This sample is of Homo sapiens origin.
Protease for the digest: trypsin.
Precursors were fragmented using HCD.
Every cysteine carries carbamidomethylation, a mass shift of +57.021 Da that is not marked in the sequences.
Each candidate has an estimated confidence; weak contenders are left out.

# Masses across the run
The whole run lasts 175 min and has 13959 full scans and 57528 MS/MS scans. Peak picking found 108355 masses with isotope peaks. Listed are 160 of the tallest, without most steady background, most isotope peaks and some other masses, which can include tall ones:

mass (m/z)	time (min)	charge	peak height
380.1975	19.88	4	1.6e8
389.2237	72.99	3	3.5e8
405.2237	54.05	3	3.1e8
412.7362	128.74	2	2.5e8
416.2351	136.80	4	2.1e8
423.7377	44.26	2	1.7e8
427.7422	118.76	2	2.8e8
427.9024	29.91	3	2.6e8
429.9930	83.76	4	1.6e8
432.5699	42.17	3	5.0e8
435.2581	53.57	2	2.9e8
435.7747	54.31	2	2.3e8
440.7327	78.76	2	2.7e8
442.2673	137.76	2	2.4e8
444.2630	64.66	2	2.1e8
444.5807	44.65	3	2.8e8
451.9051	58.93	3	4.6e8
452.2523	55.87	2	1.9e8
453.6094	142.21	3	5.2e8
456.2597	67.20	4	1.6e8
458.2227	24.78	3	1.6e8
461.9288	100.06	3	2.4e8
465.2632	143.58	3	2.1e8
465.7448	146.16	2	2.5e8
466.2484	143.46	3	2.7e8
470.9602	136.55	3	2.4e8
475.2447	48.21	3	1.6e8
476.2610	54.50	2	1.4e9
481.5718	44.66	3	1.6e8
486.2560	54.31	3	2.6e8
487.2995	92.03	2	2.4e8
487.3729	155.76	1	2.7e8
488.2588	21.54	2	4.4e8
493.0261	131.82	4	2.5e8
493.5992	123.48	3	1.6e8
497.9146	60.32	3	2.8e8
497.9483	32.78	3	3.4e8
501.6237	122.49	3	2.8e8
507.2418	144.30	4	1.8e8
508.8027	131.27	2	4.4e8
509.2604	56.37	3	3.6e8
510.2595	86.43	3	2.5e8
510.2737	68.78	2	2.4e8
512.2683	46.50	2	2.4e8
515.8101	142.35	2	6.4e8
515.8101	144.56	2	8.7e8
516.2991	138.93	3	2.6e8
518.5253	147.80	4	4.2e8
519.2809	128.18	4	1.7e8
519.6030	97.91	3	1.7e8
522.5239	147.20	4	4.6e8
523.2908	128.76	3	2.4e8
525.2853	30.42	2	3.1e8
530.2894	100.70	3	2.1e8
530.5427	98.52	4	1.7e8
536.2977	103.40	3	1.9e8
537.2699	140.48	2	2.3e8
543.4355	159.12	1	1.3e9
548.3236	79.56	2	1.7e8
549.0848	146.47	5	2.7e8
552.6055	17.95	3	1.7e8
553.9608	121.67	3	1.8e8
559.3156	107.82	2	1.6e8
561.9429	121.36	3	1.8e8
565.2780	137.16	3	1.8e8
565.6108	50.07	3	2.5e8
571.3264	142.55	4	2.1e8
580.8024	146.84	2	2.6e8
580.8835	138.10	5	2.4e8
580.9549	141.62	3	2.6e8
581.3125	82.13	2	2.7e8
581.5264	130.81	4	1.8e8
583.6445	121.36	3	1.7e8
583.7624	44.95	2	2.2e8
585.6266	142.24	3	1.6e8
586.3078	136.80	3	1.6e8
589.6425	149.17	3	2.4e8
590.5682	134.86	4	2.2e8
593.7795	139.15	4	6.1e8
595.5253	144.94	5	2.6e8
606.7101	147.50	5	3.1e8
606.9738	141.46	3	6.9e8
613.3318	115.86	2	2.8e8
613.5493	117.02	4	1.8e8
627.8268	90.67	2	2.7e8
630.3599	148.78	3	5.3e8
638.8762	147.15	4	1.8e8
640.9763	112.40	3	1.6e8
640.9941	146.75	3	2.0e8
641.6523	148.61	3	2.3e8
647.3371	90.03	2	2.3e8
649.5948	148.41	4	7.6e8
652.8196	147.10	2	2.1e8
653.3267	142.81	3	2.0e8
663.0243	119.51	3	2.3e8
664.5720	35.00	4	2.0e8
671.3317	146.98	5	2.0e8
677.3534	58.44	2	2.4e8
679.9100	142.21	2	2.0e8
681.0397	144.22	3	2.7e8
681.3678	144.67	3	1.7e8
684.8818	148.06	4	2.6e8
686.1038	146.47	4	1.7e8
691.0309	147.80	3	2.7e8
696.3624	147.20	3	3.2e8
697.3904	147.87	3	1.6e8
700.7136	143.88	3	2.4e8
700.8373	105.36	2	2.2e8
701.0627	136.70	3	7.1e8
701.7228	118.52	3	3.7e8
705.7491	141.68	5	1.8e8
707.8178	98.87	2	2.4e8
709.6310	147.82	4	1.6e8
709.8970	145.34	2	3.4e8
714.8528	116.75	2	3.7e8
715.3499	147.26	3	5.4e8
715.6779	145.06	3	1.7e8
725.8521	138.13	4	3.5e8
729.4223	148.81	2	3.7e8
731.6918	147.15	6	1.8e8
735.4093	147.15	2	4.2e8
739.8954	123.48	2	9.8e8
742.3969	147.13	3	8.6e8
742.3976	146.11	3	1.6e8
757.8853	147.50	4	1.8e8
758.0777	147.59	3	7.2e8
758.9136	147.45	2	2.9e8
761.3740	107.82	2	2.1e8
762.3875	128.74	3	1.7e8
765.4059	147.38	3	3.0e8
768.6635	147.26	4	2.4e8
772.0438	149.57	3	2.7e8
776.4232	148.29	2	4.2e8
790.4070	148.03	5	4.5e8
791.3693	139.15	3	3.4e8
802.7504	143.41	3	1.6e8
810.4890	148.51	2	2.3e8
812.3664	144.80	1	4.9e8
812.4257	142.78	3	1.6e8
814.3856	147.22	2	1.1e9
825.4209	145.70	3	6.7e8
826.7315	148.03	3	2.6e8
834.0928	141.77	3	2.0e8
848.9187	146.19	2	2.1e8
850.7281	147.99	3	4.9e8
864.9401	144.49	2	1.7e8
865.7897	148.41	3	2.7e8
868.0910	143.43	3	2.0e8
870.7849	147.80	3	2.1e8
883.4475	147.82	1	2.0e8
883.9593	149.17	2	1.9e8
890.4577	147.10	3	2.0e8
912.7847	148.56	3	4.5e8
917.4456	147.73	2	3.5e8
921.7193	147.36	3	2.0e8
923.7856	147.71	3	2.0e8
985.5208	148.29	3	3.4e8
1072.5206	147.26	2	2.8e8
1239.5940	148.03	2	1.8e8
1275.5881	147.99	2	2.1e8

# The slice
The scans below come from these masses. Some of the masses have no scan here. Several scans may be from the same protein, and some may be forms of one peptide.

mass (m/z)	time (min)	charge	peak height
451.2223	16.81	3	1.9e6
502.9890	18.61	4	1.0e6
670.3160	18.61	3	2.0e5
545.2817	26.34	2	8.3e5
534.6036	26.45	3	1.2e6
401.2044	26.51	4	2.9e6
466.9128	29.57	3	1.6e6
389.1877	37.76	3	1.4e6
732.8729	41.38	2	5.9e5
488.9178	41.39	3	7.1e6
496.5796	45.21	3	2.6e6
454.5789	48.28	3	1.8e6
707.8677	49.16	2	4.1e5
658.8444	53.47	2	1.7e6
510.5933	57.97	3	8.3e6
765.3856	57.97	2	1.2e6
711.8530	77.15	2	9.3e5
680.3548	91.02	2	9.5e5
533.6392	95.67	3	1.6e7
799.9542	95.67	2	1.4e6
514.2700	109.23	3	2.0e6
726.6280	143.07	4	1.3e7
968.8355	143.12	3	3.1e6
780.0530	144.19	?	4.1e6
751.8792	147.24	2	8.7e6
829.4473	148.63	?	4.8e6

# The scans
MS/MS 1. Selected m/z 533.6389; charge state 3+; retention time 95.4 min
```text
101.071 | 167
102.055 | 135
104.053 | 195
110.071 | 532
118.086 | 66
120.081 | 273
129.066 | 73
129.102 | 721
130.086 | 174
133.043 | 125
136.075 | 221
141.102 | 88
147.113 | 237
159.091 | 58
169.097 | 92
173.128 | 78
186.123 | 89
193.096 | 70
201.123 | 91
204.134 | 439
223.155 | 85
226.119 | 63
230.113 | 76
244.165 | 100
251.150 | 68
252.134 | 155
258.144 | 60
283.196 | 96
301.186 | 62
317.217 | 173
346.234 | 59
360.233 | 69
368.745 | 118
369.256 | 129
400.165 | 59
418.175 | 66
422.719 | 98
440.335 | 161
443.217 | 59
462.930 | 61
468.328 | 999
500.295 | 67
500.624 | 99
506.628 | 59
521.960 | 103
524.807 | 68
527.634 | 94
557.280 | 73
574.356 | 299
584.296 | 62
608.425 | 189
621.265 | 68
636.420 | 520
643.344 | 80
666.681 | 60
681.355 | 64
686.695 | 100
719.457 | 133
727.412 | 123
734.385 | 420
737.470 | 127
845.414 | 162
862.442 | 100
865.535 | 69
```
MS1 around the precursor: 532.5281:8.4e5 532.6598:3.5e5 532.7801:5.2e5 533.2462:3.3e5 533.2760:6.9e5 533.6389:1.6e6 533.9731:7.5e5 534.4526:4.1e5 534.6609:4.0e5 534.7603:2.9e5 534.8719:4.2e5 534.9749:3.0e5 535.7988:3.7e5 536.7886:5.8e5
Peptide: RLVVPATQCGSLIGK
P(correct): 99%
Competing matches: n/a
From: Poly(rC)-binding protein 1 (PCBP1, Q15365)
Peak annotations: 147.113 = y_1 | 204.134 = y_2 | 317.217 = y_3 | 574.356 = y_6 | 734.385 = y_7 | 862.442 = y_8 | 369.256 = b_3 | 468.328 = b_4 | 283.196 = b_5^2 | 636.420 = b_6 | 737.470 = b_7 | 865.535 = b_8 | 129.102 = y_1-H2O | 130.086 = y_1-NH3 | 186.123 = y_2-H2O | 845.414 = y_8-NH3 | 422.719 = y_8-H2O^2 | 719.457 = b_7-H2O | 360.233 = b_7-H2O^2 | 440.335 = a_4 | 608.425 = a_6 | 527.634 = parent-H2O^3 | 141.102 = int PA-CO | 169.097 = int PA | 173.128 = int SL-CO | 201.123 = int SL | 230.113 = int TQ | 258.144 = int GSL | 418.175 = int CGSL | 101.071 = imm. Q | 133.043 = imm. C(cam)

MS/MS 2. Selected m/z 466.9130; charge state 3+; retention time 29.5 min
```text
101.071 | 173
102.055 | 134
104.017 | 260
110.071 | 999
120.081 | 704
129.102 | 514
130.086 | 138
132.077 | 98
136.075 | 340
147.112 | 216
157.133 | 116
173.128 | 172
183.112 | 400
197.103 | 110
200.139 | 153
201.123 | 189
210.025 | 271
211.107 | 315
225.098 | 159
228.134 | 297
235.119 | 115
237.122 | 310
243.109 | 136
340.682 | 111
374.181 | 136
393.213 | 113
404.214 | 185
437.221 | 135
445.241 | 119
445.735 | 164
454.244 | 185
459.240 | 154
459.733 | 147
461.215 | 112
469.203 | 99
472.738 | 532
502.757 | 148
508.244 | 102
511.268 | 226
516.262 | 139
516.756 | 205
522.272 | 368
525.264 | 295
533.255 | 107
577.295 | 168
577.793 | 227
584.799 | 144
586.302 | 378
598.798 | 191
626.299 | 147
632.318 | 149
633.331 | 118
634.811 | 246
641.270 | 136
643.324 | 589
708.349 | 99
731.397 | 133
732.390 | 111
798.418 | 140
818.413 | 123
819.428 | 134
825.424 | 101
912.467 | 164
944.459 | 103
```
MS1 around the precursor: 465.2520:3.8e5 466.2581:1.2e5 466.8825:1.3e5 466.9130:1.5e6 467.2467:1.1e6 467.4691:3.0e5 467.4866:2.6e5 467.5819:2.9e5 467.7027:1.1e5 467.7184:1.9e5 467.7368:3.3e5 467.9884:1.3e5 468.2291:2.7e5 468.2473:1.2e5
Peptide: LNQVARQQSHFA
P(correct): 99%
Competing matches: n/a
From: Poly(rC)-binding protein 1 (PCBP1, Q15365)
Peak annotations: 237.122 = y_2 | 374.181 = y_3 | 461.215 = y_4 | 437.221 = y_7^2 | 944.459 = y_8 | 472.738 = y_8^2 | 522.272 = y_9^2 | 586.302 = y_10^2 | 643.324 = y_11^2 | 228.134 = b_2 | 577.295 = y_10-H2O^2 | 577.793 = y_10-NH3^2 | 634.811 = y_11-NH3^2 | 211.107 = b_2-NH3 | 200.139 = a_2 | 197.103 = int SH-CO | 225.098 = int SH | 243.109 = int NQ | 101.071 = imm. Q | 110.071 = imm. H | 120.081 = imm. F

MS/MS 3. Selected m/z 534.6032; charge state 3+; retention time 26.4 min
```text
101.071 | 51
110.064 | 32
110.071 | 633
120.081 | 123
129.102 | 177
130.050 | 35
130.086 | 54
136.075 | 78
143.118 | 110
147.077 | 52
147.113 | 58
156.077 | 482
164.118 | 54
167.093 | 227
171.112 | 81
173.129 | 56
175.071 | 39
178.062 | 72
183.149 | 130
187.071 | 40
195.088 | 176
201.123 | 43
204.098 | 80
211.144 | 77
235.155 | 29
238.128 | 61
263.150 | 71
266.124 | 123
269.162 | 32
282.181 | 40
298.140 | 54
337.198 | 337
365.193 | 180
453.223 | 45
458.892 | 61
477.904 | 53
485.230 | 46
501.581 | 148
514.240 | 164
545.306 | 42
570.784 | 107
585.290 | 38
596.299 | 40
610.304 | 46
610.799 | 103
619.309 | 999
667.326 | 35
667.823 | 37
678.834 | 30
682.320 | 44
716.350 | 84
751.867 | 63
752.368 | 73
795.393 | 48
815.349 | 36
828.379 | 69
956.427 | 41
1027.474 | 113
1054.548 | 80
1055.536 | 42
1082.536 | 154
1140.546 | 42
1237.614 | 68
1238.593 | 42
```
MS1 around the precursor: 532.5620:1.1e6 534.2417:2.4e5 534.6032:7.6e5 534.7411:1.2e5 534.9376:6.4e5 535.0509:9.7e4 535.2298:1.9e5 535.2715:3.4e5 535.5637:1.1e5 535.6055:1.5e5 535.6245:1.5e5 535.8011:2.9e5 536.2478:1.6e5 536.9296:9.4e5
Peptide: VAGHPLAQNERCLH
P(correct): 99%
Competing matches: n/a
From: Sorting nexin-3 (SNX3, O60493)
Peak annotations: 156.077 = y_1 | 269.162 = y_2 | 585.290 = y_4 | 828.379 = y_6 | 956.427 = y_7 | 1027.474 = y_8 | 514.240 = y_8^2 | 570.784 = y_9^2 | 1237.614 = y_10 | 619.309 = y_10^2 | 458.892 = y_11^3 | 716.350 = y_12^2 | 477.904 = y_12^3 | 751.867 = y_13^2 | 501.581 = y_13^3 | 171.112 = b_2 | 365.193 = b_4 | 667.326 = b_12^2 | 610.304 = y_10-H2O^2 | 610.799 = y_10-NH3^2 | 678.834 = y_11-H2O^2 | 143.118 = a_2 | 337.198 = a_4 | 167.093 = int GH-CO | 183.149 = int PL-CO | 195.088 = int GH | 211.144 = int PL | 266.124 = int AGH | 282.181 = int PLA | 101.071 = imm. Q | 110.071 = imm. H | 667.823 = b_12^2 iso1 | 752.368 = y_13^2 iso1

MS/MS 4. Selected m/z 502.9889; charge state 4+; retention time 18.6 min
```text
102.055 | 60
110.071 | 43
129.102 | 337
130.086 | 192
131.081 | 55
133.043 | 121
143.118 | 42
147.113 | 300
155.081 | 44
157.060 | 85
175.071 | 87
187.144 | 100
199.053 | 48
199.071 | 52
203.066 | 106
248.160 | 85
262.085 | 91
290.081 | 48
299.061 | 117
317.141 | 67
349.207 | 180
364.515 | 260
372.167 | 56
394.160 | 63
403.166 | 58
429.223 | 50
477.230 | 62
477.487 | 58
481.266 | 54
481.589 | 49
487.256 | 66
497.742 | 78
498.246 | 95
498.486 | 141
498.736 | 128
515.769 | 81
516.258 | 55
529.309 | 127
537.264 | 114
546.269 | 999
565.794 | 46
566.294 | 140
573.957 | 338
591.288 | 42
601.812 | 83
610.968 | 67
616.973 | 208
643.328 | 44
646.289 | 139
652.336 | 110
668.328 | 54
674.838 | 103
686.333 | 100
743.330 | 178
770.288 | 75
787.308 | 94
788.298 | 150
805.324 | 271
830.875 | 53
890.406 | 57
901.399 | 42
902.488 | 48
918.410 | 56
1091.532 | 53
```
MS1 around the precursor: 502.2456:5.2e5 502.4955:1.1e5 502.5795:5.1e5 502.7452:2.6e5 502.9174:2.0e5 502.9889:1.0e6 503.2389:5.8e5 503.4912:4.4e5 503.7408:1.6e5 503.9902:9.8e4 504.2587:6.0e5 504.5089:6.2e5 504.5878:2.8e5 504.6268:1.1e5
Peptide: CEGRSAGSIPGERSTDTTK
P(correct): 99%
Competing matches: n/a
From: Transcription factor p65 (RELA, Q04206)
Peak annotations: 147.113 = y_1 | 248.160 = y_2 | 349.207 = y_3 | 497.742 = y_9^2 | 1091.532 = y_10 | 546.269 = y_10^2 | 364.515 = y_10^3 | 674.838 = y_13^2 | 573.957 = y_17^3 | 616.973 = y_18^3 | 290.081 = b_2 | 805.324 = b_8 | 403.166 = b_8^2 | 918.410 = b_9 | 830.875 = b_16^2 | 129.102 = y_1-H2O | 130.086 = y_1-NH3 | 537.264 = y_10-H2O^2 | 787.308 = b_8-H2O | 788.298 = b_8-NH3 | 394.160 = b_8-H2O^2 | 133.043 = a_1 | 262.085 = a_2 | 498.486 = parent-H2O^4 | 498.736 = parent-NH3^4 | 155.081 = int PG | 102.055 = imm. E | 498.246 = y_9^2 iso1

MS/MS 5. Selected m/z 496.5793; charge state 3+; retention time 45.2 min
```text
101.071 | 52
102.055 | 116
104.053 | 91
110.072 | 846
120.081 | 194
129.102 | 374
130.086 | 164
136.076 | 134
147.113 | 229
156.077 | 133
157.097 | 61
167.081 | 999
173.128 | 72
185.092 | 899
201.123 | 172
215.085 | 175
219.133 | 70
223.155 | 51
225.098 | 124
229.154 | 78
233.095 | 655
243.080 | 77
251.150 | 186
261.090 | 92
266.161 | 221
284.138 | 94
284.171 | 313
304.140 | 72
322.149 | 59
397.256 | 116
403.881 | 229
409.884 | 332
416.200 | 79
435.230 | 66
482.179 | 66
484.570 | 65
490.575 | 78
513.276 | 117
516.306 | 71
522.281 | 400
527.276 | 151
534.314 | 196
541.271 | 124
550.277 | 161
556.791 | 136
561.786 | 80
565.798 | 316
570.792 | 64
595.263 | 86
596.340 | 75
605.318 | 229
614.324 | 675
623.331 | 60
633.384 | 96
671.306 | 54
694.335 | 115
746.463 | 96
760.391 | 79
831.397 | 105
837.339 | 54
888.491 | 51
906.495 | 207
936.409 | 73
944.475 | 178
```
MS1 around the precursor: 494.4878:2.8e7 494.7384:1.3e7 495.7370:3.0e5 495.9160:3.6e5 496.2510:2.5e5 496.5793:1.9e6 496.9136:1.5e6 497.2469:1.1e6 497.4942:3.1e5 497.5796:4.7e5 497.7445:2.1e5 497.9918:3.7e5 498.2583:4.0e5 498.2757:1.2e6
Peptide: EMPSHCLVHLHK
P(correct): 99%
Competing matches: n/a
From: Protoporphyrinogen oxidase (PPOX, P50336)
Peak annotations: 147.113 = y_1 | 284.171 = y_2 | 397.256 = y_3 | 534.314 = y_4 | 633.384 = y_5 | 746.463 = y_6 | 906.495 = y_7 | 522.281 = y_8^2 | 565.798 = y_9^2 | 614.324 = y_10^2 | 409.884 = y_10^3 | 261.090 = b_2 | 671.306 = b_11^2 | 129.102 = y_1-H2O | 130.086 = y_1-NH3 | 266.161 = y_2-H2O | 516.306 = y_4-H2O | 556.791 = y_9-H2O^2 | 605.318 = y_10-H2O^2 | 243.080 = b_2-H2O | 837.339 = b_7-H2O | 936.409 = b_8-H2O | 102.055 = a_1 | 233.095 = a_2 | 490.575 = parent-H2O^3 | 157.097 = int PS-CO | 167.081 = int PS-H2O | 185.092 = int PS | 223.155 = int HL-CO | 225.098 = int SH | 251.150 = int HL | 304.140 = int PSH-H2O | 322.149 = int PSH | 482.179 = int PSHC | 595.263 = int PSHCL | 694.335 = int PSHCLV | 104.053 = imm. M | 110.072 = imm. H

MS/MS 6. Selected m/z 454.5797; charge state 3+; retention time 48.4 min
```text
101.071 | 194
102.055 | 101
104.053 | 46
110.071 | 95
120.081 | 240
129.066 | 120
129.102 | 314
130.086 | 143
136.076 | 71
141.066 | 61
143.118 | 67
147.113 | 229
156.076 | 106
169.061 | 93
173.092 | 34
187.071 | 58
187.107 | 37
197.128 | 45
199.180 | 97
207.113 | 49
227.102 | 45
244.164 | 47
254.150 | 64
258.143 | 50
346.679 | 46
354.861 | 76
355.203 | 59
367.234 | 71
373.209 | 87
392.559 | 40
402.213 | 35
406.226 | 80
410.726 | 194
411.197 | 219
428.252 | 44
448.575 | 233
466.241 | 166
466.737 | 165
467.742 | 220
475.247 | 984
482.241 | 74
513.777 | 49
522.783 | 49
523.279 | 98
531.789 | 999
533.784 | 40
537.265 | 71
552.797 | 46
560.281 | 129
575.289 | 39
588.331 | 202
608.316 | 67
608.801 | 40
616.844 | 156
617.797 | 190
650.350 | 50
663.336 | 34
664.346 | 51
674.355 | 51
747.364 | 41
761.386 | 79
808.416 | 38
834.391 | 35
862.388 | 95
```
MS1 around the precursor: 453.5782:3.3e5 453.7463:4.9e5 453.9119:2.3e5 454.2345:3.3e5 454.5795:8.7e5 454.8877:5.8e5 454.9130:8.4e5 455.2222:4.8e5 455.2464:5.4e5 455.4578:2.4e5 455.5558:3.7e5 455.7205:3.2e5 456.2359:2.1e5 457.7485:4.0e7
Peptide: EGLIERTERMK
P(correct): 99%
Competing matches: n/a
From: Large ribosomal subunit protein mL45 (MRPL45, Q9BRJ2)
Peak annotations: 147.113 = y_1 | 664.346 = y_5 | 410.726 = y_6^2 | 475.247 = y_7^2 | 531.789 = y_8^2 | 354.861 = y_8^3 | 588.331 = y_9^2 | 392.559 = y_9^3 | 616.844 = y_10^2 | 187.071 = b_2 | 608.316 = b_10^2 | 129.102 = y_1-H2O | 130.086 = y_1-NH3 | 402.213 = y_6-NH3^2 | 466.241 = y_7-H2O^2 | 466.737 = y_7-NH3^2 | 522.783 = y_8-H2O^2 | 523.279 = y_8-NH3^2 | 169.061 = b_2-H2O | 533.784 = b_9-H2O^2 | 102.055 = a_1 | 448.575 = parent-H2O^3 | 104.053 = imm. M

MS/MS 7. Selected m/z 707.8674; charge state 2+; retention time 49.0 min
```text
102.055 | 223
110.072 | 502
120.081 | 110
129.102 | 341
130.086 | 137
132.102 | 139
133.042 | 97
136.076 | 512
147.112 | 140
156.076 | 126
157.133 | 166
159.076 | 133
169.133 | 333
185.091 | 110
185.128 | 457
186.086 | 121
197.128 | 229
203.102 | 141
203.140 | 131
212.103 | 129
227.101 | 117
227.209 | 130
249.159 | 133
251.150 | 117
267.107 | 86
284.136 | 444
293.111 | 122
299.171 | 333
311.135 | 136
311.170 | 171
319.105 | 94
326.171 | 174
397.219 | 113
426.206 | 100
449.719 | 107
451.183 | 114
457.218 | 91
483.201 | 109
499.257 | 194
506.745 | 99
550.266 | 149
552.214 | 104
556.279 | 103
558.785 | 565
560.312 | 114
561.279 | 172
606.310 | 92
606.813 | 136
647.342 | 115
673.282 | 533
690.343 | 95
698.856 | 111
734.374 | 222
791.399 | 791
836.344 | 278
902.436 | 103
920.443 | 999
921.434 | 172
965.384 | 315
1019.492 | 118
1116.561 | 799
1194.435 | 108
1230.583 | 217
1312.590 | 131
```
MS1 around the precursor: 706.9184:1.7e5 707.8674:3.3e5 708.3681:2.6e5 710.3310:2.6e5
Peptide: IANPVEGSSGRQVT
P(correct): 99%
Competing matches: n/a
From: Poly(rC)-binding protein 1 (PCBP1, Q15365)
Peak annotations: 560.312 = y_5 | 647.342 = y_6 | 734.374 = y_7 | 791.399 = y_8 | 920.443 = y_9 | 1019.492 = y_10 | 1116.561 = y_11 | 558.785 = y_11^2 | 1230.583 = y_12 | 185.128 = b_2 | 299.171 = b_3 | 102.055 = y_1-H2O | 902.436 = y_9-H2O | 550.266 = y_11-NH3^2 | 157.133 = a_2 | 698.856 = parent-H2O^2 | 169.133 = int PV-CO | 186.086 = int AN | 197.128 = int PV | 212.103 = int NP | 311.170 = int NPV | 326.171 = int PVE

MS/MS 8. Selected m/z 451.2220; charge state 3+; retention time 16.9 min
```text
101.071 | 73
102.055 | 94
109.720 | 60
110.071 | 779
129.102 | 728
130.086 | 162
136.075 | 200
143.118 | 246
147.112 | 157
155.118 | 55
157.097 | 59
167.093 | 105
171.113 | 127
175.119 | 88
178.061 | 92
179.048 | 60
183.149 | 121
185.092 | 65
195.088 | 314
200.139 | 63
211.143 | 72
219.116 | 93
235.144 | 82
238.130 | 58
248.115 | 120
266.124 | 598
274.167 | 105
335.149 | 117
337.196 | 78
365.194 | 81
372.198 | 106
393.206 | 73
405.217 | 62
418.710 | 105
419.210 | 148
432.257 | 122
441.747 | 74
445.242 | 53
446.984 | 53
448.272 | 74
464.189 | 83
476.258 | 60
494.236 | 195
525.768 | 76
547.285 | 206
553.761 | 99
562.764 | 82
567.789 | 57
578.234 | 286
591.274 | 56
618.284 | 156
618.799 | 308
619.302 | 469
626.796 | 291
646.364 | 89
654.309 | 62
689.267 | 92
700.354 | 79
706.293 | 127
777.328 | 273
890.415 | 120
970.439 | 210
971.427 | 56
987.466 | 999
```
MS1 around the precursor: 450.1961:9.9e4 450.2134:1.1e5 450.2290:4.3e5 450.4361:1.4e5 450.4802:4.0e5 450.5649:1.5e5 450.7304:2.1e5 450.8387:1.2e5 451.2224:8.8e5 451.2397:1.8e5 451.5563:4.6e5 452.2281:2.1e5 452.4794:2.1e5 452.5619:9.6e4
Compared with scan 3, this peptide measures about 250.14 Da lighter. Recurring here: scan 3's b_2 and b_4. Shifted by that mass: scan 3's y_4 to 335.149 (y_2 here), y_6 to 578.234 (y_4 here), y_7 to 706.293 (y_5 here), y_8 to 777.328 (y_6 here), y_10 to 987.466 (y_8 here).
Peptide: VAGHPLAQNERC
P(correct): 99%
Competing matches: n/a
From: Sorting nexin-3 (SNX3, O60493)
Peak annotations: 179.048 = y_1 | 335.149 = y_2 | 464.189 = y_3 | 578.234 = y_4 | 706.293 = y_5 | 777.328 = y_6 | 890.415 = y_7 | 987.466 = y_8 | 494.236 = y_8^2 | 562.764 = y_9^2 | 591.274 = y_10^2 | 626.796 = y_11^2 | 171.113 = b_2 | 365.194 = b_4 | 646.364 = b_7 | 689.267 = y_5-NH3 | 970.439 = y_8-NH3 | 553.761 = y_9-H2O^2 | 618.284 = y_11-NH3^2 | 143.118 = a_2 | 200.139 = a_3 | 337.196 = a_4 | 167.093 = int GH-CO | 183.149 = int PL-CO | 195.088 = int GH | 211.143 = int PL | 266.124 = int AGH | 101.071 = imm. Q | 102.055 = imm. E | 110.071 = imm. H

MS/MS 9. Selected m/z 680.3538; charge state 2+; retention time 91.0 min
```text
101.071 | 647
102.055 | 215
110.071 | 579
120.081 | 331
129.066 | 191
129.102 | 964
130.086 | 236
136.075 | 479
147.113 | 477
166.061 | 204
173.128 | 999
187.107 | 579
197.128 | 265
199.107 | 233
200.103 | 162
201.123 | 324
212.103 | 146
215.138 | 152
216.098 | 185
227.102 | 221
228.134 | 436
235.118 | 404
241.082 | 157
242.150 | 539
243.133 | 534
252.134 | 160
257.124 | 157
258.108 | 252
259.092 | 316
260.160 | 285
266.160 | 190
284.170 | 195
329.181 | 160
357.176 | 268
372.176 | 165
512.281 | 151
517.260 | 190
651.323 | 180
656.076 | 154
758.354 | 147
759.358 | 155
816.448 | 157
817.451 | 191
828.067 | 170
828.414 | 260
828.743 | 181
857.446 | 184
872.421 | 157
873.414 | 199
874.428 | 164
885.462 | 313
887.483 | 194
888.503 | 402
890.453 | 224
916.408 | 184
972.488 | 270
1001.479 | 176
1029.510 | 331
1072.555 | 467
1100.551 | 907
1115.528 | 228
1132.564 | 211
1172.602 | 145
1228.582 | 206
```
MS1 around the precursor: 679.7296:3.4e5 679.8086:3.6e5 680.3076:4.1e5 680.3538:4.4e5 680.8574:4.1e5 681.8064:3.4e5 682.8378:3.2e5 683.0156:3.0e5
Peptide: INEIRQMSGAQI
P(correct): 99%
Competing matches: n/a
From: Poly(rC)-binding protein 1 (PCBP1, Q15365) (or a close relative)
Peak annotations: 260.160 = y_2 | 890.453 = y_8 | 228.134 = b_2 | 357.176 = b_3 | 885.462 = b_7 | 972.488 = b_8 | 1029.510 = b_9 | 1100.551 = b_10 | 242.150 = y_2-H2O | 243.133 = y_2-NH3 | 329.181 = a_3 | 1072.555 = a_10 | 216.098 = int SGA | 257.124 = int GAQ | 101.071 = imm. Q | 102.055 = imm. E

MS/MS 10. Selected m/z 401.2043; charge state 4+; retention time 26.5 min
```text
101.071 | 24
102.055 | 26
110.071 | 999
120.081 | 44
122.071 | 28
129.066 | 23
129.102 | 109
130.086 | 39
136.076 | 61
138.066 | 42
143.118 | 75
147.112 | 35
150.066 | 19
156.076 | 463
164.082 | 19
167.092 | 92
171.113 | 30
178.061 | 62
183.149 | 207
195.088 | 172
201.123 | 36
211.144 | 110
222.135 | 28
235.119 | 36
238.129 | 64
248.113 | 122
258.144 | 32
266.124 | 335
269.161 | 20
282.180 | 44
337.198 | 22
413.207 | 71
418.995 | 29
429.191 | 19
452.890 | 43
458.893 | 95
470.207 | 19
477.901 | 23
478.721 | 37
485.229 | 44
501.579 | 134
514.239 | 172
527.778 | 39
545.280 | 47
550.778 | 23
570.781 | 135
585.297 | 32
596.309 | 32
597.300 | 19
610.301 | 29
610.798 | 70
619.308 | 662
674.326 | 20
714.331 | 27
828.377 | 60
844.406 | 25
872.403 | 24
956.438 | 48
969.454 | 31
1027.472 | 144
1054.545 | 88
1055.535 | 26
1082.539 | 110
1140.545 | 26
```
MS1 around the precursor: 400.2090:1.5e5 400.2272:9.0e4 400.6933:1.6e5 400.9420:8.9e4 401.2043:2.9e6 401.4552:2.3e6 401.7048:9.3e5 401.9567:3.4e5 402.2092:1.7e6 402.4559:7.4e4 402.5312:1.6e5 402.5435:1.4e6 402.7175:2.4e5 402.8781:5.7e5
Same neutral mass as scan 3, at another charge and at about the same time. Shared peaks include that scan's y_7, y_8, y_8^2, y_9^2, y_10^2, y_11^3, y_12^3 and y_13^3.
Peptide: VAGHPLAQNERCLH
P(correct): 99%
Competing matches: n/a
From: Sorting nexin-3 (SNX3, O60493)
Peak annotations: 156.076 = y_1 | 269.161 = y_2 | 429.191 = y_3 | 585.297 = y_4 | 714.331 = y_5 | 828.377 = y_6 | 956.438 = y_7 | 478.721 = y_7^2 | 1027.472 = y_8 | 514.239 = y_8^2 | 570.781 = y_9^2 | 619.308 = y_10^2 | 413.207 = y_10^3 | 458.893 = y_11^3 | 477.901 = y_12^3 | 501.579 = y_13^3 | 171.113 = b_2 | 138.066 = y_1-H2O | 470.207 = y_7-NH3^2 | 610.301 = y_10-H2O^2 | 610.798 = y_10-NH3^2 | 143.118 = a_2 | 129.066 = int AG | 167.092 = int GH-CO | 183.149 = int PL-CO | 195.088 = int GH | 211.144 = int PL | 235.119 = int HP | 266.124 = int AGH | 282.180 = int PLA | 101.071 = imm. Q | 102.055 = imm. E | 110.071 = imm. H

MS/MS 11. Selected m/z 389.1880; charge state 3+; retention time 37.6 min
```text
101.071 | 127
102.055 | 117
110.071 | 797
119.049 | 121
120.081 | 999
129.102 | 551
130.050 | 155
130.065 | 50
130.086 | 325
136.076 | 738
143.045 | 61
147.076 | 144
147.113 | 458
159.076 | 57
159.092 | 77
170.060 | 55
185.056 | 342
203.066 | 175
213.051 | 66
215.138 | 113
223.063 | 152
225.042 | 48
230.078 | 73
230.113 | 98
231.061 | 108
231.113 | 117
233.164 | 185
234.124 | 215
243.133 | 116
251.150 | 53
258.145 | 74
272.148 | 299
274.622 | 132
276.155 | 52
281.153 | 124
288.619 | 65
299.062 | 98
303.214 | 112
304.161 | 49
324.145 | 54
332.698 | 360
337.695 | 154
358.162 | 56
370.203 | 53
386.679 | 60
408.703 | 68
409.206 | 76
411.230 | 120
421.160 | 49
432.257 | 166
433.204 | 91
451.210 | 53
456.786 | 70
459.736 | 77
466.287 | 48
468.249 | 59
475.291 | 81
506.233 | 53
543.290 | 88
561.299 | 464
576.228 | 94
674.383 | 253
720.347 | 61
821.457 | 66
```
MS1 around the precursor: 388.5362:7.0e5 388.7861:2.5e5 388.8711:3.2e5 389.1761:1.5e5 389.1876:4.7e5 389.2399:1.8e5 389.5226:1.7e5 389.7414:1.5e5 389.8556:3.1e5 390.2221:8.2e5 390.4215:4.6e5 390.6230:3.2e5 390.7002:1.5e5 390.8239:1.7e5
Peptide: DDNFIEERK
P(correct): 99%
Competing matches: n/a
From: Sorting nexin-3 (SNX3, O60493)
Peak annotations: 147.113 = y_1 | 303.214 = y_2 | 432.257 = y_3 | 561.299 = y_4 | 281.153 = y_4^2 | 674.383 = y_5 | 337.695 = y_5^2 | 821.457 = y_6 | 411.230 = y_6^2 | 468.249 = y_7^2 | 231.061 = b_2 | 129.102 = y_1-H2O | 130.086 = y_1-NH3 | 543.290 = y_4-H2O | 272.148 = y_4-H2O^2 | 459.736 = y_7-NH3^2 | 213.051 = b_2-H2O | 203.066 = a_2 | 102.055 = imm. E | 120.081 = imm. F

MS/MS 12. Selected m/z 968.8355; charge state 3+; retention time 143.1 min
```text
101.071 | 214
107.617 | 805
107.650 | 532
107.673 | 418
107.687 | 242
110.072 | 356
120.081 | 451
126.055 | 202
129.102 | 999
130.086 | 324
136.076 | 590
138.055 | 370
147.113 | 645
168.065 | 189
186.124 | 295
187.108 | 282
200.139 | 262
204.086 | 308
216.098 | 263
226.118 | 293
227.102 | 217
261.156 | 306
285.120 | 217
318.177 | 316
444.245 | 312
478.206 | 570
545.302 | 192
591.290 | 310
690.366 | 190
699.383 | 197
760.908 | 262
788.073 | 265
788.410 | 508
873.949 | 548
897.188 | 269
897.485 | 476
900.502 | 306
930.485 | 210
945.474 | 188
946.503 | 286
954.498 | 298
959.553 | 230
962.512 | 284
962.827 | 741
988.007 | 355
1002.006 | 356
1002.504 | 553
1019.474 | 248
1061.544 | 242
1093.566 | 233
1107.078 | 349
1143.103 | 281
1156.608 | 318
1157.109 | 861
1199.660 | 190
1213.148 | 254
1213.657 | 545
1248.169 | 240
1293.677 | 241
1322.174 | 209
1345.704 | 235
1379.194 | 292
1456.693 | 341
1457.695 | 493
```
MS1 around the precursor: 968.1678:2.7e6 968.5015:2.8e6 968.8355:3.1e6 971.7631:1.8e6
Peptide: NVPNWHRDLVRVCENIPIVLCGNK via the M+2 peak
P(correct): 90%
Competing matches: n/a
From: GTP-binding nuclear protein Ran (RAN, P62826)
Peak annotations: 147.113 = y_1 | 261.156 = y_2 | 318.177 = y_3 | 478.206 = y_4 | 591.290 = y_5 | 690.366 = y_6 | 900.502 = y_8 | 1019.474 = b_8 | 945.474 = b_15^2 | 1002.006 = b_16^2 | 1107.078 = b_18^2 | 1156.608 = b_19^2 | 1213.148 = b_20^2 | 129.102 = y_1-H2O | 130.086 = y_1-NH3 | 186.124 = a_2 | 962.512 = parent-NH3^3 | 110.072 = imm. H | 1002.504 = b_16^2 iso1 | 1157.109 = b_19^2 iso1 | 1213.657 = b_20^2 iso1

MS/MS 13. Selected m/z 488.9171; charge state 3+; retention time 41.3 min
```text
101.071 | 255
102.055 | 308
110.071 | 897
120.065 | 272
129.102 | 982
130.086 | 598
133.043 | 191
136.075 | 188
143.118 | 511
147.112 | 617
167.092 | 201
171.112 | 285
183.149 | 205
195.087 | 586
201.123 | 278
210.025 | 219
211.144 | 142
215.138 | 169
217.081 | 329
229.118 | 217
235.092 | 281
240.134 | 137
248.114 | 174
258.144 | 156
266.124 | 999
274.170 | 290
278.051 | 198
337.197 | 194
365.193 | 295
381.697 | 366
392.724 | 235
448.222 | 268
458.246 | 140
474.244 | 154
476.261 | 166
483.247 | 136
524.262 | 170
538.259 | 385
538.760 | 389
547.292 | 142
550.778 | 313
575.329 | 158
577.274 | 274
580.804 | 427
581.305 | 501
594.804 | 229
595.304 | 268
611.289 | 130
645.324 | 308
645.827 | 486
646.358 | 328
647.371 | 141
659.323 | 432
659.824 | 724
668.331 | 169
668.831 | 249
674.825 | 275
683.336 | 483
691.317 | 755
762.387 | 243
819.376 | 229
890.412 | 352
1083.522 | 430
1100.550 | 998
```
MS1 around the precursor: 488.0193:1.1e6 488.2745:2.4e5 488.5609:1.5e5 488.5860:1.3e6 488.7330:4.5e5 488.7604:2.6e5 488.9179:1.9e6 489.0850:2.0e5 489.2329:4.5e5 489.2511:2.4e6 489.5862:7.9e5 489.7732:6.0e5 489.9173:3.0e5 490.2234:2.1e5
Relative to scan 8, the neutral mass is about 113.09 Da heavier. Recurring here: that scan's b_2 and b_4. Moved by the same mass: scan 8's y_3 to 577.274 (y_4 here), y_4 to 691.317 (y_5 here), y_5 to 819.376 (y_6 here), y_6 to 890.412 (y_7 here), y_8 to 1100.550 (y_9 here).
Peptide: VAGHPLAQNERCL
P(correct): 99%
Competing matches: n/a
From: Sorting nexin-3 (SNX3, O60493)
Peak annotations: 577.274 = y_4 | 691.317 = y_5 | 819.376 = y_6 | 890.412 = y_7 | 1100.550 = y_9 | 550.778 = y_9^2 | 683.336 = y_12^2 | 171.112 = b_2 | 365.193 = b_4 | 575.329 = b_6 | 1083.522 = y_9-NH3 | 674.825 = y_12-NH3^2 | 143.118 = a_2 | 337.197 = a_4 | 266.124 = int AGH | 101.071 = imm. Q | 102.055 = imm. E | 110.071 = imm. H | 133.043 = imm. C(cam)

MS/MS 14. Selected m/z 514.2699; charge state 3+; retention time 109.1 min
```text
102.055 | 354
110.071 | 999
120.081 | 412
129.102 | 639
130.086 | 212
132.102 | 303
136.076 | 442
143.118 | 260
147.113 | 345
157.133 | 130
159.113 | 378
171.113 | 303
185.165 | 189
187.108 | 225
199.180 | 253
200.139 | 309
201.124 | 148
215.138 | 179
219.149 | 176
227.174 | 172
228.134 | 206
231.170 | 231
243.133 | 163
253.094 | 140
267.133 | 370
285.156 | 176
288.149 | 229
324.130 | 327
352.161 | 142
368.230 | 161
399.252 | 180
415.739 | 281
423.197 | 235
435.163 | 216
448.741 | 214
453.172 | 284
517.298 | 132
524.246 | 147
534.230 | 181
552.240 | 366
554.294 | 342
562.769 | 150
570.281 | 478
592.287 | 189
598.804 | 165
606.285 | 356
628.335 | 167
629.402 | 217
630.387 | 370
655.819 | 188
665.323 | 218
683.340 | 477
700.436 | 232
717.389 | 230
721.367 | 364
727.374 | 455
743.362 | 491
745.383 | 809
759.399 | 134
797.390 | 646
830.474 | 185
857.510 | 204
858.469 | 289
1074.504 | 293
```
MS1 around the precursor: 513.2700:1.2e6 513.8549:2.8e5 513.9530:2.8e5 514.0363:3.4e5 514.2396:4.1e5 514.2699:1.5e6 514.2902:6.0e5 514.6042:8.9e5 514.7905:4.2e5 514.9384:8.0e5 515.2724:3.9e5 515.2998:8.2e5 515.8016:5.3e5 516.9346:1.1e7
Peptide: VSLRDSSLEADHVI
P(correct): 99%
Competing matches: n/a
From: Protoporphyrinogen oxidase (PPOX, P50336)
Peak annotations: 132.102 = y_1 | 231.170 = y_2 | 368.230 = y_3 | 554.294 = y_5 | 683.340 = y_6 | 721.367 = y_13^2 | 187.108 = b_2 | 745.383 = b_7 | 858.469 = b_8 | 655.819 = b_12^2 | 665.323 = y_6-H2O | 727.374 = b_7-H2O | 159.113 = a_2 | 717.389 = a_7 | 830.474 = a_8 | 324.130 = int ADH | 352.161 = int DHV | 423.197 = int ADHV | 453.172 = int EADH | 102.055 = imm. E | 110.071 = imm. H

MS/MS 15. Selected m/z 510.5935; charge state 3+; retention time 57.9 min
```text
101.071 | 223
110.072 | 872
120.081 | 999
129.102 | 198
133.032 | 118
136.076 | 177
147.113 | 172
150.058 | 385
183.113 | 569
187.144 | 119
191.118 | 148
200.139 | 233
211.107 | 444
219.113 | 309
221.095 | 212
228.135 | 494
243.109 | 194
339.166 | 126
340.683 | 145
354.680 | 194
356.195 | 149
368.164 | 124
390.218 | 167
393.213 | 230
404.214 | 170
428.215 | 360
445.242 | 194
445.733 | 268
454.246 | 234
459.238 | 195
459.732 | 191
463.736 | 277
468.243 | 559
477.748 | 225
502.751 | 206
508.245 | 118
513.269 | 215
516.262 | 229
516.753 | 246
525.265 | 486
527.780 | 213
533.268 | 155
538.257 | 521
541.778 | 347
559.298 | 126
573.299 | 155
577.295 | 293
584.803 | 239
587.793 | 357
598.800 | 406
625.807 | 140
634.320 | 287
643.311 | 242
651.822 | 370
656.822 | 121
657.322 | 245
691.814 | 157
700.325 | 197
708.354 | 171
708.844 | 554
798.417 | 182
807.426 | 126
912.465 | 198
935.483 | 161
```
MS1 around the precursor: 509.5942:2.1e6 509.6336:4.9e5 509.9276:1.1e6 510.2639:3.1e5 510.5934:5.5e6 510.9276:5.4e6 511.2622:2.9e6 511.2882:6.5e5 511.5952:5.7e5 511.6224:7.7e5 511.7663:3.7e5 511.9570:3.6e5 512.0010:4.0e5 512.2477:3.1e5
Against scan 2, this peptide measures about 131.04 Da heavier. The peaks in common include scan 2's b_2. Shifted by that mass, divided by the ion's charge: scan 2's y_2 to 368.164 (y_3 here), y_8^2 to 538.257 (y_9^2 here), y_9^2 to 587.793 (y_10^2 here), y_10^2 to 651.822 (y_11^2 here), y_11^2 to 708.844 (y_12^2 here).
Peptide: LNQVARQQSHFAM
P(correct): 99%
Competing matches: n/a
From: Poly(rC)-binding protein 1 (PCBP1, Q15365)
Peak annotations: 150.058 = y_1 | 221.095 = y_2 | 368.164 = y_3 | 538.257 = y_9^2 | 587.793 = y_10^2 | 651.822 = y_11^2 | 708.844 = y_12^2 | 228.135 = b_2 | 356.195 = b_3 | 643.311 = y_11-NH3^2 | 700.325 = y_12-NH3^2 | 211.107 = b_2-NH3 | 339.166 = b_3-NH3 | 573.299 = b_10-NH3^2 | 200.139 = a_2 | 101.071 = imm. Q | 110.072 = imm. H | 120.081 = imm. F

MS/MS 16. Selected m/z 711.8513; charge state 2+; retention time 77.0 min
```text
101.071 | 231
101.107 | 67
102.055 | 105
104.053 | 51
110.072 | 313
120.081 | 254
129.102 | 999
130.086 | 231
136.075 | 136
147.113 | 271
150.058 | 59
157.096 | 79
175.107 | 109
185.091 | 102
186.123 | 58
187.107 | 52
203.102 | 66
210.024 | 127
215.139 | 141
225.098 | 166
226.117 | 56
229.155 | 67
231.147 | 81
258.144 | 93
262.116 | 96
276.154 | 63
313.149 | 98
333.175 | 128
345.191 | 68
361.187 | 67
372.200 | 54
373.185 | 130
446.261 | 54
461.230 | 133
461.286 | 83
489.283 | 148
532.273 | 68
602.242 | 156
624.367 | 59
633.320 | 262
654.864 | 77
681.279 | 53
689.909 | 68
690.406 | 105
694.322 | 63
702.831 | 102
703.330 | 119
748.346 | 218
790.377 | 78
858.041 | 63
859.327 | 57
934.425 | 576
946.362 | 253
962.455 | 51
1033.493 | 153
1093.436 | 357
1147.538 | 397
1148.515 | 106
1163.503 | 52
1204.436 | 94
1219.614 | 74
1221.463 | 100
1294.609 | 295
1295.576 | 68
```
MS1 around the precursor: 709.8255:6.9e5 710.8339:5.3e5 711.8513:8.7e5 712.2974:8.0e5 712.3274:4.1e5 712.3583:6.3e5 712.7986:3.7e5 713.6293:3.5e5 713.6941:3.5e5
Peptide: KFNVWDTAGQEK
P(correct): 99%
Competing matches: n/a
From: GTP-binding nuclear protein Ran (RAN, P62826)
Peak annotations: 147.113 = y_1 | 276.154 = y_2 | 461.230 = y_4 | 532.273 = y_5 | 633.320 = y_6 | 748.346 = y_7 | 934.425 = y_8 | 1033.493 = y_9 | 1294.609 = y_11 | 489.283 = b_4 | 790.377 = b_6 | 962.455 = b_8 | 1147.538 = b_10 | 129.102 = y_1-H2O | 130.086 = y_1-NH3 | 258.144 = y_2-H2O | 372.200 = b_3-H2O | 373.185 = b_3-NH3 | 101.107 = a_1 | 461.286 = a_4 | 703.330 = parent-NH3^2 | 361.187 = int FNV | 101.071 = imm. Q | 102.055 = imm. E | 120.081 = imm. F

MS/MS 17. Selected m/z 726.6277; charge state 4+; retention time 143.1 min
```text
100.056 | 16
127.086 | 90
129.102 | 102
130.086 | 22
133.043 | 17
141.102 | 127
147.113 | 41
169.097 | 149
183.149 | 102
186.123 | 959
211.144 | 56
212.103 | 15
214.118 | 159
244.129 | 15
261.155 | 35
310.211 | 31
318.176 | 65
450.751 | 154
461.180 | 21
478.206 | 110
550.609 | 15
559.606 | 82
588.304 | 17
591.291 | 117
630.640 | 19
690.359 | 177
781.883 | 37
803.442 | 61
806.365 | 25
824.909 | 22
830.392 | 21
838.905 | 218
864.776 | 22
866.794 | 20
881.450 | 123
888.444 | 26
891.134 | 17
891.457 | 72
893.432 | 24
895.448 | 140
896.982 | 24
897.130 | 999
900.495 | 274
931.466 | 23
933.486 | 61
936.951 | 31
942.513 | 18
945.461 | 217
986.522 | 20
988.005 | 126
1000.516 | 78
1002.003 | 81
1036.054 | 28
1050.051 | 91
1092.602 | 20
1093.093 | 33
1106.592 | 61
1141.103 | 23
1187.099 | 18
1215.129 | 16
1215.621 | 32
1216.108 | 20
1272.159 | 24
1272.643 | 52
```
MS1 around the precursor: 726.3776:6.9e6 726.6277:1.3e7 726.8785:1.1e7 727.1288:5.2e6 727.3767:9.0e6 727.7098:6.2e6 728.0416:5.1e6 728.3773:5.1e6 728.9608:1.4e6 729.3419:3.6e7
Peptide: NVPNWHRDLVRVCENIPIVLCGNK via the M+1 peak
P(correct): 99%
Competing matches: n/a
From: GTP-binding nuclear protein Ran (RAN, P62826)
Peak annotations: 147.113 = y_1 | 261.155 = y_2 | 318.176 = y_3 | 478.206 = y_4 | 591.291 = y_5 | 690.359 = y_6 | 803.442 = y_7 | 900.495 = y_8 | 450.751 = y_8^2 | 942.513 = y_16^2 | 864.776 = y_21^3 | 897.130 = y_22^3 | 214.118 = b_2 | 888.444 = b_14^2 | 945.461 = b_15^2 | 630.640 = b_15^3 | 1002.003 = b_16^2 | 881.450 = b_22^3 | 129.102 = y_1-H2O | 130.086 = y_1-NH3 | 244.129 = y_2-NH3 | 461.180 = y_4-NH3 | 936.951 = b_15-NH3^2 | 186.123 = a_2 | 183.149 = int IP-CO | 211.144 = int IP | 212.103 = int PN | 310.211 = int PIV | 806.365 = int PNWHRD | 133.043 = imm. C(cam)

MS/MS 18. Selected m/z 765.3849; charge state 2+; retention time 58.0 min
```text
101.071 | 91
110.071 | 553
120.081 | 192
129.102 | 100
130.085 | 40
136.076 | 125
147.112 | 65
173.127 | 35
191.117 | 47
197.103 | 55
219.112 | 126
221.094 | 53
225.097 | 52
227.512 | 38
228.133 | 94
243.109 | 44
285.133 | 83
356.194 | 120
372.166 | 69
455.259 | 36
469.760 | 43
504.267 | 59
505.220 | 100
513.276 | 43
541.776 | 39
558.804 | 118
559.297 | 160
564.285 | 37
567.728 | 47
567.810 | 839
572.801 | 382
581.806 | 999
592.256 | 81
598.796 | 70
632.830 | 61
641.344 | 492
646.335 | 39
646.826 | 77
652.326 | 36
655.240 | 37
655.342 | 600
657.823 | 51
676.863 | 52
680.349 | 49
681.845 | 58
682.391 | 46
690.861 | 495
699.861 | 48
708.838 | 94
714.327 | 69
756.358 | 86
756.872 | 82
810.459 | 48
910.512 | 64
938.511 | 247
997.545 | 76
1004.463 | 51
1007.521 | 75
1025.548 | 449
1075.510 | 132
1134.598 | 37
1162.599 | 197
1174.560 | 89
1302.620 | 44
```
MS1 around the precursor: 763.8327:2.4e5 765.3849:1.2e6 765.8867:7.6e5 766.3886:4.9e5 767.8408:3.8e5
The same neutral mass as scan 15, in a different charge state and at about the same time. Recurring here: scan 15's b_2, b_3, y_2 and y_12^2.
Peptide: LNQVARQQSHFAM
P(correct): 99%
Competing matches: n/a
From: Poly(rC)-binding protein 1 (PCBP1, Q15365)
Peak annotations: 221.094 = y_2 | 505.220 = y_4 | 592.256 = y_5 | 1004.463 = y_8 | 1075.510 = y_9 | 1174.560 = y_10 | 1302.620 = y_11 | 708.838 = y_12^2 | 228.133 = b_2 | 356.194 = b_3 | 455.259 = b_4 | 682.391 = b_6 | 810.459 = b_7 | 938.511 = b_8 | 469.760 = b_8^2 | 1025.548 = b_9 | 513.276 = b_9^2 | 1162.599 = b_10 | 581.806 = b_10^2 | 655.342 = b_11^2 | 690.861 = b_12^2 | 1007.521 = b_9-H2O | 504.267 = b_9-H2O^2 | 572.801 = b_10-H2O^2 | 646.335 = b_11-H2O^2 | 646.826 = b_11-NH3^2 | 681.845 = b_12-H2O^2 | 910.512 = a_8 | 997.545 = a_9 | 756.872 = parent-NH3^2 | 191.117 = int FA-CO | 197.103 = int SH-CO | 219.112 = int FA | 225.097 = int SH | 243.109 = int NQ | 285.133 = int HF | 372.166 = int SHF | 101.071 = imm. Q | 110.071 = imm. H | 120.081 = imm. F

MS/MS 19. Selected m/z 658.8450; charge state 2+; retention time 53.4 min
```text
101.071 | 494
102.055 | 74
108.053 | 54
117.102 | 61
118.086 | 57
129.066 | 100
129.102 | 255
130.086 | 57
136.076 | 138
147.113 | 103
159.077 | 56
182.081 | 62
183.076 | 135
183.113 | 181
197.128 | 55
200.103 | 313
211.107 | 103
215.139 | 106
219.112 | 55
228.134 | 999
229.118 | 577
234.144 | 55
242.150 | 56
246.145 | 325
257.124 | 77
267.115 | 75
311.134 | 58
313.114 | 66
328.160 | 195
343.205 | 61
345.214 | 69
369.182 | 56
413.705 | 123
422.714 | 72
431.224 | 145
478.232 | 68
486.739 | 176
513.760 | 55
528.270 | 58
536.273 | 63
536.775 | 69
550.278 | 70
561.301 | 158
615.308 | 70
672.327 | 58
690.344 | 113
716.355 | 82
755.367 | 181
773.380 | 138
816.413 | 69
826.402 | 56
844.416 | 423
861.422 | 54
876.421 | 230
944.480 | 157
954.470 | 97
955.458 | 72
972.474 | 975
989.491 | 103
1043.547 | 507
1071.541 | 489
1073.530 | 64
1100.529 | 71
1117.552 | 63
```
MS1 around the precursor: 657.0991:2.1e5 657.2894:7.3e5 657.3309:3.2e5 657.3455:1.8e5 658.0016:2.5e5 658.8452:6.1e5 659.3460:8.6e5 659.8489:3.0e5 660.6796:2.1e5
Peptide: EIRESTGAQVQV
P(correct): 99%
Competing matches: n/a
From: Poly(rC)-binding protein 1 (PCBP1, Q15365) (or a close relative)
Peak annotations: 118.086 = y_1 | 246.145 = y_2 | 345.214 = y_3 | 528.270 = b_4 | 615.308 = b_5 | 716.355 = b_6 | 773.380 = b_7 | 844.416 = b_8 | 422.714 = b_8^2 | 972.474 = b_9 | 486.739 = b_9^2 | 1071.541 = b_10 | 536.273 = b_10^2 | 228.134 = y_2-H2O | 229.118 = y_2-NH3 | 755.367 = b_7-H2O | 826.402 = b_8-H2O | 413.705 = b_8-H2O^2 | 954.470 = b_9-H2O | 955.458 = b_9-NH3 | 478.232 = b_9-NH3^2 | 102.055 = a_1 | 215.139 = a_2 | 944.480 = a_9 | 1043.547 = a_10 | 129.066 = int GA | 159.077 = int TG | 200.103 = int AQ | 257.124 = int GAQ | 101.071 = imm. Q | 536.775 = b_10^2 iso1

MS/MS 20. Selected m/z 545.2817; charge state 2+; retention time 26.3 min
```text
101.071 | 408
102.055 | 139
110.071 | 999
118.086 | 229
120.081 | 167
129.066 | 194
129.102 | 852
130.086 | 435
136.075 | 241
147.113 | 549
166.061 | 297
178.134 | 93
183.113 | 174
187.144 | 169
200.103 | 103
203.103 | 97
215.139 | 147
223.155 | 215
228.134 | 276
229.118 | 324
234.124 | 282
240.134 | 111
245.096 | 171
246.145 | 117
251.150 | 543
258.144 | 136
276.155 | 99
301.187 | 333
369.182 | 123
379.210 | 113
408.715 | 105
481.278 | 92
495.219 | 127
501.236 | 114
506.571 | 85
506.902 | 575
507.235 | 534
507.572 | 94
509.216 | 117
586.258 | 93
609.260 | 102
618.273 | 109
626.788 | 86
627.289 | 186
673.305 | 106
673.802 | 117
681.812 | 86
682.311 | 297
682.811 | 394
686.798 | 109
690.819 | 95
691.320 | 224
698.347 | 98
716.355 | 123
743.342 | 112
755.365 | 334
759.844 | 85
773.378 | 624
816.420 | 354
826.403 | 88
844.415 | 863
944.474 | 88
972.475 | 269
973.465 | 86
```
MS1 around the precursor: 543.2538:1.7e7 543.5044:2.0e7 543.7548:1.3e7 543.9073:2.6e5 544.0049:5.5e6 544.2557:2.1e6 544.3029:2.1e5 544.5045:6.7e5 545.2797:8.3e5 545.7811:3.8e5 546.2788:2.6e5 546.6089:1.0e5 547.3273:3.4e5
Compared with scan 19, this peptide measures about 227.13 Da lighter. Shared peaks include scan 19's b_6, b_7, b_8, b_9, y_1 and y_2.
Peptide: EIRESTGAQV
P(correct): 99%
Competing matches: n/a
From: Poly(rC)-binding protein 1 (PCBP1, Q15365) (or a close relative)
Peak annotations: 118.086 = y_1 | 246.145 = y_2 | 691.320 = y_7 | 716.355 = b_6 | 773.378 = b_7 | 844.415 = b_8 | 972.475 = b_9 | 228.134 = y_2-H2O | 229.118 = y_2-NH3 | 698.347 = b_6-H2O | 755.365 = b_7-H2O | 826.403 = b_8-H2O | 102.055 = a_1 | 215.139 = a_2 | 816.420 = a_8 | 944.474 = a_9 | 101.071 = imm. Q

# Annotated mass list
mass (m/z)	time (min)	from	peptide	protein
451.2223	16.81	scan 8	VAGHPLAQNERC	SNX3
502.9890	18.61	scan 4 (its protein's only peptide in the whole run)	CEGRSAGSIPGERSTDTTK	RELA (rests on one peptide)
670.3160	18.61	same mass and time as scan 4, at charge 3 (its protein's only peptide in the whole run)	CEGRSAGSIPGERSTDTTK	RELA (rests on one peptide)
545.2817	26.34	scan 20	EIRESTGAQV	PCBP1 (or a close relative)
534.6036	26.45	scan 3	VAGHPLAQNERCLH	SNX3
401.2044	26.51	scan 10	VAGHPLAQNERCLH	SNX3
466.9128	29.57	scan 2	LNQVARQQSHFA	PCBP1
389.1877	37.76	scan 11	DDNFIEERK	SNX3
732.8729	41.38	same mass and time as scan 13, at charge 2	VAGHPLAQNERCL	SNX3
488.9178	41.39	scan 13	VAGHPLAQNERCL	SNX3
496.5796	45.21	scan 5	EMPSHCLVHLHK	PPOX
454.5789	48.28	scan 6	EGLIERTERMK	MRPL45
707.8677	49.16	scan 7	IANPVEGSSGRQVT	PCBP1
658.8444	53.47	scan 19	EIRESTGAQVQV	PCBP1 (or a close relative)
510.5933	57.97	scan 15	LNQVARQQSHFAM	PCBP1
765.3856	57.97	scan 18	LNQVARQQSHFAM	PCBP1
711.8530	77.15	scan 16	KFNVWDTAGQEK	RAN
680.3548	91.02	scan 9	INEIRQMSGAQI	PCBP1 (or a close relative)
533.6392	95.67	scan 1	RLVVPATQCGSLIGK	PCBP1
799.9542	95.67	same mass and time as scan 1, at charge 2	RLVVPATQCGSLIGK	PCBP1
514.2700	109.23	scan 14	VSLRDSSLEADHVI	PPOX
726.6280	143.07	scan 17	NVPNWHRDLVRVCENIPIVLCGNK via the M+1 peak	RAN
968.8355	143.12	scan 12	NVPNWHRDLVRVCENIPIVLCGNK via the M+2 peak	RAN
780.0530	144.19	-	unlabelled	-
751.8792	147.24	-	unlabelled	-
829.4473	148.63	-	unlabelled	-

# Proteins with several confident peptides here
- Scans 1, 2, 7, 9, 15, 18, 19 and 20: 7 peptides of Poly(rC)-binding protein 1 (PCBP1, Q15365). These scans cover residues 101-115, 122-133, 238-250, 302-313 and 315-328 of its 356 residues. 3 of the peptides could also come from a close relative.
- Scans 3, 8, 10, 11 and 13: 4 peptides of Sorting nexin-3 (SNX3, O60493). These scans cover residues 111-119 and 129-142 of its 162 residues.
- Scans 5 and 14: 2 peptides of Protoporphyrinogen oxidase (PPOX, P50336). These scans cover residues 270-283 and 405-416 of its 477 residues.
- Scans 12, 16 and 17: 2 peptides of GTP-binding nuclear protein Ran (RAN, P62826). These scans cover residues 60-71 and 100-123 of its 216 residues.